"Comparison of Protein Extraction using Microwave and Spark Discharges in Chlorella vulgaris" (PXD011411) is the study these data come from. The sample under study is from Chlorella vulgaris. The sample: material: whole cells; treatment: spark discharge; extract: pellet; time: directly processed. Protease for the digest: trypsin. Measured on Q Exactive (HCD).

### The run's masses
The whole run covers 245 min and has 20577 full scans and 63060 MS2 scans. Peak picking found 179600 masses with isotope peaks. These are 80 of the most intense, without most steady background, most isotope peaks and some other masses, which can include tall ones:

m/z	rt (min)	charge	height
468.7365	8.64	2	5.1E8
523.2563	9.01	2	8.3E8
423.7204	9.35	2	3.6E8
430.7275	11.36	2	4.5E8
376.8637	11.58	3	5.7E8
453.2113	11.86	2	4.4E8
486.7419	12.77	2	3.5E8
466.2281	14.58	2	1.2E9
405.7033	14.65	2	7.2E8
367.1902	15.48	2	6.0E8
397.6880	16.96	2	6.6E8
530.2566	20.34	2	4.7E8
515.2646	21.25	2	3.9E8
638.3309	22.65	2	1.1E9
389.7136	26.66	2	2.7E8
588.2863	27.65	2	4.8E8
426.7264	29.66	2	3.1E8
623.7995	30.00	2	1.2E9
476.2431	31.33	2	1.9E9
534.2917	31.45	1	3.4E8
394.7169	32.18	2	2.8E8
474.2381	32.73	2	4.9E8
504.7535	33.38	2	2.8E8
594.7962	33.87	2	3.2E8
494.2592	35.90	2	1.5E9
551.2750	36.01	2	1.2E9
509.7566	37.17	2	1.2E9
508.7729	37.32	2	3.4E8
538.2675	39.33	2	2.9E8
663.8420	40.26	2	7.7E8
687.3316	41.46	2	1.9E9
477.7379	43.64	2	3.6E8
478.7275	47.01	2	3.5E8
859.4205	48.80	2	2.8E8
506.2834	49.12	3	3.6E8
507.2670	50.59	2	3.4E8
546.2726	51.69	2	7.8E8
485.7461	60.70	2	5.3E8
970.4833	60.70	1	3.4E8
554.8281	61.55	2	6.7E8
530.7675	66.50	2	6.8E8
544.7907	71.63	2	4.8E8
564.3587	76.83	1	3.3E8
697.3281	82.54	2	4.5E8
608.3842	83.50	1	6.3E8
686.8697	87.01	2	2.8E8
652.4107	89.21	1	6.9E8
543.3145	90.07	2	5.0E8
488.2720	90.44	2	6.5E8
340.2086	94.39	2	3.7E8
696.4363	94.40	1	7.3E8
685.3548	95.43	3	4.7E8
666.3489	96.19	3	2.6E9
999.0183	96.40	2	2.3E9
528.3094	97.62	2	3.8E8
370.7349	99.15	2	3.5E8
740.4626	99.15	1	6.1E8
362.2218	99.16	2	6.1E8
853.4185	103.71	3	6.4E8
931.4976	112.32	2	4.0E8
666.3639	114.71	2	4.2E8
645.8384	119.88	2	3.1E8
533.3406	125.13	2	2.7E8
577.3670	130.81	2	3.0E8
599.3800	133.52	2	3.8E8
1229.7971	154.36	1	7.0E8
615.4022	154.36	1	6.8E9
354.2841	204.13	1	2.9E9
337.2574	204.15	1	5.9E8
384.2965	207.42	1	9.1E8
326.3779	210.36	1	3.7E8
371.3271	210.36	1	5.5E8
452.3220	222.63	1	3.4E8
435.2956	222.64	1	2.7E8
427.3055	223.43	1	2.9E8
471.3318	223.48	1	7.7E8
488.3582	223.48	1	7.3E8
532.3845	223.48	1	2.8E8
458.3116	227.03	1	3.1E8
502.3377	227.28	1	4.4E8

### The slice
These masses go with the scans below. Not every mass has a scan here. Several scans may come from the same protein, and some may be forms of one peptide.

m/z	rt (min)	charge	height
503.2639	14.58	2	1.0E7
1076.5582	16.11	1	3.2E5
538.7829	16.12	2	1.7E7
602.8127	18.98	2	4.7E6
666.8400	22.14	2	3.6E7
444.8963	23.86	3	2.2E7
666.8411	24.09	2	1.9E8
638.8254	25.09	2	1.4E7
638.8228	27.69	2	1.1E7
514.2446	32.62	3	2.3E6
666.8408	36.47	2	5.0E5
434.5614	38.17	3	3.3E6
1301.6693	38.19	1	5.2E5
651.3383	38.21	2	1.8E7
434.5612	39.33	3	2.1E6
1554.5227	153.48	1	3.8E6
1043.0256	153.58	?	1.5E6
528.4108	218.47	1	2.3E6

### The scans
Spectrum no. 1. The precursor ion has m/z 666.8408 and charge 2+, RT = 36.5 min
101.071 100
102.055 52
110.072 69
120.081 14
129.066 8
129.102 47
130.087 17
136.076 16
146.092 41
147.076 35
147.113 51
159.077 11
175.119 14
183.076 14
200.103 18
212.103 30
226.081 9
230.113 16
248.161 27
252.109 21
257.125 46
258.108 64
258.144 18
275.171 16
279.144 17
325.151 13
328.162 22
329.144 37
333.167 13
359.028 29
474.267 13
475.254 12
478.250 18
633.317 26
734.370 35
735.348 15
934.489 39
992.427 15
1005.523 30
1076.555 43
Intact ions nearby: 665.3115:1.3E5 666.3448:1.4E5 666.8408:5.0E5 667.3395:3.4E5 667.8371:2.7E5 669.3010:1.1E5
Annotated peaks: y_1 147.11, y_2 275.17, y_4 475.25, y_6 633.32, y_7 734.37, y_9 934.49, y_10 1005.52, y_11 1076.56, b_1 129.07, b_2 257.13, b_3 328.16, y_1-18 129.10, y_1-17 130.09, y_2-17 258.14, a_1 101.07, internal AS 159.08, internal QA 200.10, internal AAS-18 212.10, internal AAS 230.11, internal EQ 258.11, internal AEQ 329.14, immonium E 102.06
Best candidate: (+57.02)-AQAASLTGTAEQK - high

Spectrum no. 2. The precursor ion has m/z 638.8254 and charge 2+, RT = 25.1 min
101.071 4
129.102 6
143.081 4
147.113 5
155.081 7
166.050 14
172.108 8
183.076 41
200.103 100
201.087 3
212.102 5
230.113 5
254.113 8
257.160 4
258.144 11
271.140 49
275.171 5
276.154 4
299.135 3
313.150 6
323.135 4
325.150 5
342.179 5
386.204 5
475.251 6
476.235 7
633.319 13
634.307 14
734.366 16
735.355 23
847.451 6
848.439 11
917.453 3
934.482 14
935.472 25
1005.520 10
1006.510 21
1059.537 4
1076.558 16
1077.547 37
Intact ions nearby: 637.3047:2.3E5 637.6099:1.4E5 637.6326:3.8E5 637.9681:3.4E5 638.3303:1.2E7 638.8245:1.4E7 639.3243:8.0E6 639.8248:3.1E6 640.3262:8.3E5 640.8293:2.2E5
Annotated peaks: no ion series assigned
Best candidate: unassigned

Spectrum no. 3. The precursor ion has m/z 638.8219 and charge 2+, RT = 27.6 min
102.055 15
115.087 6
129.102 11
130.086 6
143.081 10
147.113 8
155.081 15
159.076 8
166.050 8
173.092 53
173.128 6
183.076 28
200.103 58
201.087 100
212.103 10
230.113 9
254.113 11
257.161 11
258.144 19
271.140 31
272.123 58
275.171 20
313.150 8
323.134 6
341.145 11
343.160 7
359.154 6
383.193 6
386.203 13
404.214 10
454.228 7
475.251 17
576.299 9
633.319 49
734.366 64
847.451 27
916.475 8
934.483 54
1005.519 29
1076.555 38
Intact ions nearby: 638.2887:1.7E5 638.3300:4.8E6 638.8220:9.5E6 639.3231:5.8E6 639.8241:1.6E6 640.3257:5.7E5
Relative to scan 1, the neutral mass is about 56.04 Da lighter. Shared peaks include that scan's y_1, y_2, y_4, y_6, y_7, y_9, y_10 and y_11. Moved by the same mass: that scan's b_2 to 201.09, b_3 to 272.12.
Annotated peaks: y_1 147.11, y_2 275.17, y_3 404.21, y_4 475.25, y_5 576.30, y_6 633.32, y_7 734.37, y_8 847.45, y_9 934.48, y_10 1005.52, y_11 1076.56, b_2 201.09, b_3 272.12, b_4 343.16, y_1-18 129.10, y_1-17 130.09, y_2-18 257.16, y_2-17 258.14, y_3-18 386.20, y_9-18 916.48, b_2-18 183.08, b_3-18 254.11, a_2 173.09, internal AA-28 115.09, internal AA 143.08, internal AS 159.08, internal AAS-18 212.10, internal AAS 230.11, internal Q(+0.98)AAS 359.15, immonium E 102.06
Best candidate: AQ(+0.98)AASLTGTAEQK - high

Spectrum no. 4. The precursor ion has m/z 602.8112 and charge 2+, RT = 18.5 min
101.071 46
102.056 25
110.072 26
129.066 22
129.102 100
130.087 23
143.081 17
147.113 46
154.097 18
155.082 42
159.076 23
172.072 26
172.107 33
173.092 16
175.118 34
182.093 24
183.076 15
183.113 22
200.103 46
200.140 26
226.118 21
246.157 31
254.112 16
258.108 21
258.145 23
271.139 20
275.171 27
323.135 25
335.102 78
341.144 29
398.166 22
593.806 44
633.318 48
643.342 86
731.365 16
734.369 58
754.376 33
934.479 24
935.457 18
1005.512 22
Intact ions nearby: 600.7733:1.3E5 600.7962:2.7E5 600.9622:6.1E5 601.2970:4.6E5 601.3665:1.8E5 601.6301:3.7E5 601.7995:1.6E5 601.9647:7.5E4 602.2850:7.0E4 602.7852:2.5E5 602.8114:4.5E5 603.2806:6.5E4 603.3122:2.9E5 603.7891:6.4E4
Against scan 1, this peptide measures about 128.06 Da lighter. Shared peaks include scan 1's y_1, y_2, y_6, y_7, y_9 and y_10. Shifted by that mass: that scan's b_3 to 200.10 (b_2 here).
Annotated peaks: y_1 147.11, y_2 275.17, y_6 633.32, y_7 734.37, y_9 934.48, y_10 1005.51, b_2 200.10, b_3 271.14, y_1-18 129.10, y_1-17 130.09, y_2-17 258.15, b_2-18 182.09, b_2-17 183.08, b_3-17 254.11, b_4-17 341.14, a_1 101.07, a_2 172.11, p-18^2 593.81, internal AA 143.08, internal TA-18 155.08, internal AS 159.08, internal TA 173.09, internal EQ 258.11, immonium E 102.06
Best candidate: QAASLTGTAEQK - very high

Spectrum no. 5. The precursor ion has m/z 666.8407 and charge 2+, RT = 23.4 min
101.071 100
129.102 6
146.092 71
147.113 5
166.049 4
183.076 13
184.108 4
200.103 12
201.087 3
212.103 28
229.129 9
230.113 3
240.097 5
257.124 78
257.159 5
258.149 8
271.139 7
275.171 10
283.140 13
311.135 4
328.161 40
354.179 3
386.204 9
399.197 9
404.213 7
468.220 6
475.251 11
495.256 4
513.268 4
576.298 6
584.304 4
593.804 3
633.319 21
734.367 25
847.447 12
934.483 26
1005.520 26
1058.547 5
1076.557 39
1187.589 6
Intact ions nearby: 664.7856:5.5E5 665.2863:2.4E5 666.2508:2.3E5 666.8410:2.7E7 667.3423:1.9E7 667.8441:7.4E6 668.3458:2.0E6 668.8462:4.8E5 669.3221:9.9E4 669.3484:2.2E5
Same precursor as scan 1, but 13 min earlier. The peaks in common include that scan's y_1, y_2, y_4, y_6, y_7, y_9, y_10 and y_11.
Annotated peaks: y_1 147.11, y_2 275.17, y_3 404.21, y_4 475.25, y_5 576.30, y_6 633.32, y_7 734.37, y_8 847.45, y_9 934.48, y_10 1005.52, y_11 1076.56, b_2 257.12, b_3 328.16, b_4 399.20, y_1-18 129.10, y_2-18 257.16, y_3-18 386.20, y_11-18 1058.55, y_12-17 1187.59, y_12-18^2 593.80, b_2-17 240.10, b_3-17 311.14, b_5-18 468.22, a_1 101.07, a_2 229.13, internal AE-18 183.08, internal QA 200.10, internal AE 201.09, internal AAS-18 212.10, internal AAS 230.11, internal QAA 271.14
Best candidate: (+57.02)-AQAASLTGTAEQK - low

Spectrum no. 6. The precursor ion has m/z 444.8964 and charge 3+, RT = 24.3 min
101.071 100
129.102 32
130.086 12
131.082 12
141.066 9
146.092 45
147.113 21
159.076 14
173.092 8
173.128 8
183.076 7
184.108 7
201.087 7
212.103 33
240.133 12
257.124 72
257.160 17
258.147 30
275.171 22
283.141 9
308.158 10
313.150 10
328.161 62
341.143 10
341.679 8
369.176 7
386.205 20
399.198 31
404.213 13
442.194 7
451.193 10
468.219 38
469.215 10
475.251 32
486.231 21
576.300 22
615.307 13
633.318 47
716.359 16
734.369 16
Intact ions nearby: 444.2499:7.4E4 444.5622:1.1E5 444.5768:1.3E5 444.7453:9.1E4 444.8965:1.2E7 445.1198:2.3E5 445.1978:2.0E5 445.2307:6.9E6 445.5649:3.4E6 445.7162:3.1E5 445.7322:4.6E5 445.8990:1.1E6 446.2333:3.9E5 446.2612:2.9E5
Same neutral mass as scan 1, in a different charge state, but 12 min earlier. Recurring here: that scan's b_2, b_3, y_1, y_2, y_4, y_6 and y_7.
Annotated peaks: y_1 147.11, y_2 275.17, y_3 404.21, y_4 475.25, y_5 576.30, y_6 633.32, y_7 734.37, b_2 257.12, b_3 328.16, b_4 399.20, b_5 486.23, y_1-18 129.10, y_1-17 130.09, y_2-18 257.16, y_2-17 258.15, y_3-18 386.21, y_6-18 615.31, y_6-18^2 308.16, y_7-18 716.36, b_5-18 468.22, a_1 101.07, internal AS-28 131.08, internal AS-18 141.07, internal AS 159.08, internal TA 173.09, internal AE-18 183.08, internal AE 201.09
Best candidate: (+57.02)-AQAASLTGTAEQK - moderate

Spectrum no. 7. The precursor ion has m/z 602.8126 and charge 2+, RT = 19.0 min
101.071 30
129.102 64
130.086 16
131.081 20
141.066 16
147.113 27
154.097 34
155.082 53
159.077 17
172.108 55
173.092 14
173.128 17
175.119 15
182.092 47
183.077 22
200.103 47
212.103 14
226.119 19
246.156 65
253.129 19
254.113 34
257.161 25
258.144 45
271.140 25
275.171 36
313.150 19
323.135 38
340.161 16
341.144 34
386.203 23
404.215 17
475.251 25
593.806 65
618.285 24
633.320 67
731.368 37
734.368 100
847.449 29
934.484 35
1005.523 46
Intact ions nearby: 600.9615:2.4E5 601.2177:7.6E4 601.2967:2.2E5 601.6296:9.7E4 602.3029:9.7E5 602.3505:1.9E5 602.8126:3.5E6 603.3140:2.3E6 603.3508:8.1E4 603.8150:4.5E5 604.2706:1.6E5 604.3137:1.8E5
The same precursor as scan 4. The peaks in common include that scan's b_2, b_3, y_1, y_2, y_6, y_7, y_9 and y_10.
Annotated peaks: y_1 147.11, y_2 275.17, y_3 404.22, y_4 475.25, y_6 633.32, y_7 734.37, y_8 847.45, y_9 934.48, y_10 1005.52, b_2 200.10, b_3 271.14, y_1-18 129.10, y_1-17 130.09, y_2-18 257.16, y_2-17 258.14, y_3-18 386.20, b_2-18 182.09, b_2-17 183.08, b_3-18 253.13, b_3-17 254.11, b_4-18 340.16, b_4-17 341.14, a_1 101.07, a_2 172.11, p-18^2 593.81, internal AS-28 131.08, internal AS-18 141.07, internal TA-18 155.08, internal AS 159.08, internal TA 173.09
Best candidate: QAASLTGTAEQK - very high

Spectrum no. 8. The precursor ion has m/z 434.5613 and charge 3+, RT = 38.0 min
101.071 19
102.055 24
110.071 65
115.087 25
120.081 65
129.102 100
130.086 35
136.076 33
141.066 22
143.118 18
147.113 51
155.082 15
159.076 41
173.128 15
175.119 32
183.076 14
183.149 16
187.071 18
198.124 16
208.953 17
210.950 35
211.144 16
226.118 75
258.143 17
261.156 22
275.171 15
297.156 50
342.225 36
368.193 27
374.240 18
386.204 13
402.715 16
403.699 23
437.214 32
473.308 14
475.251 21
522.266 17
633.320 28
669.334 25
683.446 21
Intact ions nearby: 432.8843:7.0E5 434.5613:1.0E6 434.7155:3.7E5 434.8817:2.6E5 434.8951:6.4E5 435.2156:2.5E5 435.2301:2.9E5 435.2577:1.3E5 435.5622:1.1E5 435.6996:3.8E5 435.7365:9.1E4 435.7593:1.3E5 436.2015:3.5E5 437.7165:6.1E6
Compared with scan 1, this peptide measures about 31.00 Da lighter. Recurring here: that scan's y_1, y_2, y_4 and y_6. Shifted by that mass: scan 1's b_2 to 226.12, b_3 to 297.16.
Annotated peaks: y_1 147.11, y_2 275.17, y_4 475.25, y_6 633.32, b_2 226.12, b_3 297.16, b_4 368.19, y_1-18 129.10, y_1-17 130.09, y_2-17 258.14, y_3-18 386.20, b_5-18 437.21, a_2 198.12, immonium Q 101.07, immonium E 102.06
Best candidate: (+26.02)-AQAASLTGTAEQK - high

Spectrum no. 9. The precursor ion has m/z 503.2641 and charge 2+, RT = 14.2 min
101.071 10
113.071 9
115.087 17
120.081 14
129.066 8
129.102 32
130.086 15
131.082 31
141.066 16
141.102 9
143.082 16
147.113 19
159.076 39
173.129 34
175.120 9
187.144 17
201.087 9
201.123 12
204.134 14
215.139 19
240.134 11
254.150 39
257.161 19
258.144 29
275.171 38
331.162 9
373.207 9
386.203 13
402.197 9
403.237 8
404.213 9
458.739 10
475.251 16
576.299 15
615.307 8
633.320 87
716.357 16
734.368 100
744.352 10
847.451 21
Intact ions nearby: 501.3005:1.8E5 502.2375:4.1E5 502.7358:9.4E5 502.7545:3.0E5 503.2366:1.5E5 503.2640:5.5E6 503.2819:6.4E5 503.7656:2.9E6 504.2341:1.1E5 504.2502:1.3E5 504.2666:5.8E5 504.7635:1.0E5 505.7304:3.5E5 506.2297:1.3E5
Against scan 4, this peptide measures about 199.09 Da lighter. Shared peaks include scan 4's y_1, y_2, y_6 and y_7.
Annotated peaks: y_1 147.11, y_2 275.17, y_3 404.21, y_4 475.25, y_5 576.30, y_6 633.32, y_7 734.37, y_8 847.45, b_2 159.08, b_4 373.21, y_1-18 129.10, y_1-17 130.09, y_2-18 257.16, y_2-17 258.14, y_3-18 386.20, y_6-18 615.31, y_7-18 716.36, y_9-18^2 458.74, b_2-18 141.07, b_3-18 254.15, a_2 131.08, internal SL-28 173.13, internal LT-28 187.14, internal AE 201.09, internal SL 201.12, internal LT 215.14, internal TGTA 331.16, immonium Q 101.07
Best candidate: ASLTGTAEQK - very high

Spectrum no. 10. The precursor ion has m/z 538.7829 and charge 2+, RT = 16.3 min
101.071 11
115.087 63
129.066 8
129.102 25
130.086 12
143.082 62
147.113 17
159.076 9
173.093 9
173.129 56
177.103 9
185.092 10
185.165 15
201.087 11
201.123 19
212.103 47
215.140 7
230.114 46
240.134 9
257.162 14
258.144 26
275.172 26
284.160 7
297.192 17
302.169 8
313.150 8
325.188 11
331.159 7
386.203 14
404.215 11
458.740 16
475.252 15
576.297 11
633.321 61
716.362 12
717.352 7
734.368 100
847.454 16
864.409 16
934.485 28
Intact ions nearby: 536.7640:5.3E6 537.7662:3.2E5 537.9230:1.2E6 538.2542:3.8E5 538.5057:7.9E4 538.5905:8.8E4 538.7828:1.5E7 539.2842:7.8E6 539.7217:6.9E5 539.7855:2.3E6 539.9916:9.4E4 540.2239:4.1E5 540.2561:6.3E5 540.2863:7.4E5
Against scan 9, the neutral mass is about 71.04 Da heavier. Shared peaks include that scan's y_1, y_2, y_3, y_4, y_5, y_6, y_7 and y_8. Moved by the same mass: that scan's b_2 to 230.11 (b_3 here).
Annotated peaks: y_1 147.11, y_2 275.17, y_3 404.22, y_4 475.25, y_5 576.30, y_6 633.32, y_7 734.37, y_8 847.45, y_9 934.49, b_2 143.08, b_3 230.11, y_1-18 129.10, y_1-17 130.09, y_2-18 257.16, y_2-17 258.14, y_3-18 386.20, y_7-18 716.36, y_9-18^2 458.74, b_3-18 212.10, b_4-18 325.19, a_2 115.09, internal AS 159.08, internal TA 173.09, internal SL-28 173.13, internal AE 201.09, internal SL 201.12, internal LT 215.14, internal SLT-18 284.16, internal SLT 302.17, internal TGTA 331.16, immonium Q 101.07
Best candidate: AASLTGTAEQK - very high

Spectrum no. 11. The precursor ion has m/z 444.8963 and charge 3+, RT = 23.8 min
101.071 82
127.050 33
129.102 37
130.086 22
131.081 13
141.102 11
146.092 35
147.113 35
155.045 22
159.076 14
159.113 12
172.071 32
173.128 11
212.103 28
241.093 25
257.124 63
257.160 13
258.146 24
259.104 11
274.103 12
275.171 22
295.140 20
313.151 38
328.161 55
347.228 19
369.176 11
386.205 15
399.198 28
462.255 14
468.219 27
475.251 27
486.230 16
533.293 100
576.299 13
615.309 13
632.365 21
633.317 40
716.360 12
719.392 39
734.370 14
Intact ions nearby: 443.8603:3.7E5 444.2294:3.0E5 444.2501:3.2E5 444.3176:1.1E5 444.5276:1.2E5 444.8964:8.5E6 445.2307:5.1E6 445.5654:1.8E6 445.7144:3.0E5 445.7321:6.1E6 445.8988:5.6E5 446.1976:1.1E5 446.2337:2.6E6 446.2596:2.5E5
Same neutral mass as scan 1, in a different charge state, but 13 min earlier. The peaks in common include that scan's b_2, b_3, y_1, y_2, y_4, y_6 and y_7.
Annotated peaks: y_1 147.11, y_2 275.17, y_4 475.25, y_5 576.30, y_6 633.32, y_7 734.37, b_2 257.12, b_3 328.16, b_4 399.20, b_5 486.23, y_1-18 129.10, y_1-17 130.09, y_2-18 257.16, y_2-17 258.15, y_3-18 386.21, y_6-18 615.31, y_7-18 716.36, b_5-18 468.22, a_1 101.07, internal AS-28 131.08, internal AS 159.08
Best candidate: (+57.02)-AQAASLTGTAEQK - moderate

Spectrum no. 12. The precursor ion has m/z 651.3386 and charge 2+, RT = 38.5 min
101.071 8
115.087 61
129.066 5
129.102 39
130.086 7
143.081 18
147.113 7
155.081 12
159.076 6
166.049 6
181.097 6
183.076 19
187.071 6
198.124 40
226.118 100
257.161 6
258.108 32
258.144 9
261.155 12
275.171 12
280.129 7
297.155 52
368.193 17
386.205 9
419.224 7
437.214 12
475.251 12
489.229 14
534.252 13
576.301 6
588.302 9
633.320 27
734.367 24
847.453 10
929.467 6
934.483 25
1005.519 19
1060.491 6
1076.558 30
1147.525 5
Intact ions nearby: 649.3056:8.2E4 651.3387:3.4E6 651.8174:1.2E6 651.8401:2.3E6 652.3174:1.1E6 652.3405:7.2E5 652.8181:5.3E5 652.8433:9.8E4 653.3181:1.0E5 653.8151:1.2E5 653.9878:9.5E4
The same neutral mass as scan 8, in a different charge state. Shared peaks include scan 8's b_2, b_3, b_4, y_1, y_2, y_4 and y_6.
Annotated peaks: y_1 147.11, y_2 275.17, y_4 475.25, y_5 576.30, y_6 633.32, y_7 734.37, y_8 847.45, y_9 934.48, y_10 1005.52, y_11 1076.56, b_2 226.12, b_3 297.16, b_4 368.19, y_1-18 129.10, y_1-17 130.09, y_2-18 257.16, y_2-17 258.14, y_3-18 386.21, b_3-17 280.13, b_5-18 437.21, a_2 198.12, internal AA-28 115.09, internal AA 143.08, internal AS 159.08, internal EQ 258.11, immonium Q 101.07
Best candidate: (+26.02)-AQAASLTGTAEQK - high

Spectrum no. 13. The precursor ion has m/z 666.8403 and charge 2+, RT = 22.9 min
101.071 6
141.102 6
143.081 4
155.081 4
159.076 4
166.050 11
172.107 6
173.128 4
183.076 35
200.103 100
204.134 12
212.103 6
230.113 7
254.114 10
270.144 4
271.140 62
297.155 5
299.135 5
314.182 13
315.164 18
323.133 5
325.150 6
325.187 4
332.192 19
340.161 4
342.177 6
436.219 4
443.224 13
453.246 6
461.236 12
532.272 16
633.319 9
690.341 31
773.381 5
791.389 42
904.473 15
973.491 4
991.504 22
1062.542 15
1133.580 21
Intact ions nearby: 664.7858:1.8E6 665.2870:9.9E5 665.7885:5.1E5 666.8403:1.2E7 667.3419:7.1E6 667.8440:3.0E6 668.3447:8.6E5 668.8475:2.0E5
Annotated peaks: no ion series assigned
Best candidate: unidentified

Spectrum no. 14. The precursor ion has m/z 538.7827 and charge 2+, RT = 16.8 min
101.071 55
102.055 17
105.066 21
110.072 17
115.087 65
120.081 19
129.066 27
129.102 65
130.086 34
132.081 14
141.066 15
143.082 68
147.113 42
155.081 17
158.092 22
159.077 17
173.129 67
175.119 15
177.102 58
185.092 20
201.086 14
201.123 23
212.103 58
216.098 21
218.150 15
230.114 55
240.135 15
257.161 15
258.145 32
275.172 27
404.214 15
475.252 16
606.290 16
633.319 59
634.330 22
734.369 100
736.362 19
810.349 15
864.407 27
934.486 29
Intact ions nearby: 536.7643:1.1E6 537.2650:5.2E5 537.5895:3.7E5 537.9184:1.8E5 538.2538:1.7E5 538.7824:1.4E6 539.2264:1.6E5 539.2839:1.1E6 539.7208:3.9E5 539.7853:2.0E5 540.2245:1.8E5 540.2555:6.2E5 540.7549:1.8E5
Same precursor as scan 10. The peaks in common include that scan's b_3, y_1, y_2, y_3, y_4, y_6, y_7 and y_9.
Annotated peaks: y_1 147.11, y_2 275.17, y_3 404.21, y_4 475.25, y_6 633.32, y_7 734.37, y_9 934.49, b_2 143.08, b_3 230.11, y_1-18 129.10, y_1-17 130.09, y_2-18 257.16, y_2-17 258.15, b_3-18 212.10, a_2 115.09, internal AS-18 141.07, internal AS 159.08, internal SL-28 173.13, internal AE 201.09, internal SL 201.12, immonium Q 101.07, immonium E 102.06
Best candidate: AASLTGTAEQK - very high

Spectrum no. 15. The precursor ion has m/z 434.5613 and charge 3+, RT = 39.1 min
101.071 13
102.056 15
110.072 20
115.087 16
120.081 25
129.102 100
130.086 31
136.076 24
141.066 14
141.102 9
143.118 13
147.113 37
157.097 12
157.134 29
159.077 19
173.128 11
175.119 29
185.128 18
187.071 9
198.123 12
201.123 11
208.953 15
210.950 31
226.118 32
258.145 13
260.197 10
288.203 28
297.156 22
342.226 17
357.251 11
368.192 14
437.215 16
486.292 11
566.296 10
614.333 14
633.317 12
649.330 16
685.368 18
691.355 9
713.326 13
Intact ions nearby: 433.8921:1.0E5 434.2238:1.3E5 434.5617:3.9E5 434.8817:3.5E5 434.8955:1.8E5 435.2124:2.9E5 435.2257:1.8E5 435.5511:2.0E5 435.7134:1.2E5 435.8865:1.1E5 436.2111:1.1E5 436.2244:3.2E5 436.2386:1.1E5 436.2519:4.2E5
Annotated peaks: y_1 147.11, y_6 633.32, b_2 226.12, b_3 297.16, b_4 368.19, y_1-18 129.10, y_1-17 130.09, y_2-17 258.15, b_5-18 437.22, a_2 198.12, immonium Q 101.07, immonium E 102.06
Best candidate: (+26.02)-AQAASLTGTAEQK - low

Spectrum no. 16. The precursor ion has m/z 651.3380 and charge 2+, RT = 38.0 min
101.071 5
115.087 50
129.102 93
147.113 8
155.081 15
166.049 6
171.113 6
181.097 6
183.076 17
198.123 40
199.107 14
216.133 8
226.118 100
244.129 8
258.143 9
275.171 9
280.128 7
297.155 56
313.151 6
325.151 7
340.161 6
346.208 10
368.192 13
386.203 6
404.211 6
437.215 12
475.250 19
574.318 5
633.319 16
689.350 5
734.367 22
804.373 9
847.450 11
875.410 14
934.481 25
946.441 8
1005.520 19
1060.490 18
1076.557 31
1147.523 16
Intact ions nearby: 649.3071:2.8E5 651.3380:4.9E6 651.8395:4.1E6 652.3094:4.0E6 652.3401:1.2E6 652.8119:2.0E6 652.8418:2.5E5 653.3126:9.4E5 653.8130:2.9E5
The same neutral mass as scan 8, at another charge and at about the same time. Shared peaks include that scan's b_2, b_3, b_4, y_1, y_2, y_4 and y_6.
Annotated peaks: y_1 147.11, y_2 275.17, y_3 404.21, y_4 475.25, y_6 633.32, y_7 734.37, y_8 847.45, y_9 934.48, y_10 1005.52, y_11 1076.56, b_2 226.12, b_3 297.16, b_4 368.19, y_1-18 129.10, y_2-17 258.14, y_3-18 386.20, b_3-17 280.13, b_5-18 437.22, a_2 198.12, immonium Q 101.07
Best candidate: (+26.02)-AQAASLTGTAEQK - high

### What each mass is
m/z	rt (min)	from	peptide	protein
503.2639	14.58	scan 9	ASLTGTAEQK	hiC12
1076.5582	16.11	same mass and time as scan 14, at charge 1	AASLTGTAEQK	hiC12
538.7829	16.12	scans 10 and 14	AASLTGTAEQK	hiC12
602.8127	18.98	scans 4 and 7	QAASLTGTAEQK	hiC12
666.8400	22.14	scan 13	unknown	-
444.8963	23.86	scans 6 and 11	(+57.02)-AQAASLTGTAEQK (uncertain)	hiC12, if the peptide is right
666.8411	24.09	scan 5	(+57.02)-AQAASLTGTAEQK (uncertain)	hiC12, if the peptide is right
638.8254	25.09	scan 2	unknown	-
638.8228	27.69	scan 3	AQ(+0.98)AASLTGTAEQK	hiC12
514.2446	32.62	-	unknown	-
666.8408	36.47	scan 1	(+57.02)-AQAASLTGTAEQK	hiC12
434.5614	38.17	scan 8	(+26.02)-AQAASLTGTAEQK	hiC12
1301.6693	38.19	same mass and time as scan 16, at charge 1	(+26.02)-AQAASLTGTAEQK	hiC12
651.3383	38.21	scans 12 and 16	(+26.02)-AQAASLTGTAEQK	hiC12
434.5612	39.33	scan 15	(+26.02)-AQAASLTGTAEQK (only a guess)	hiC12, if the peptide is right
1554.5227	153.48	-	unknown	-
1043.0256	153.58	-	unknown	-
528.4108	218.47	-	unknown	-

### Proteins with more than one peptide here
- Scans 1, 3, 4, 7, 8, 9, 10, 12, 14 and 16: 4 peptides of Antifreeze protein (hiC12, Q9SLP7). These scans cover residues 31-43 of its 104 residues. Scans 5, 6, 11 and 15 may belong here too.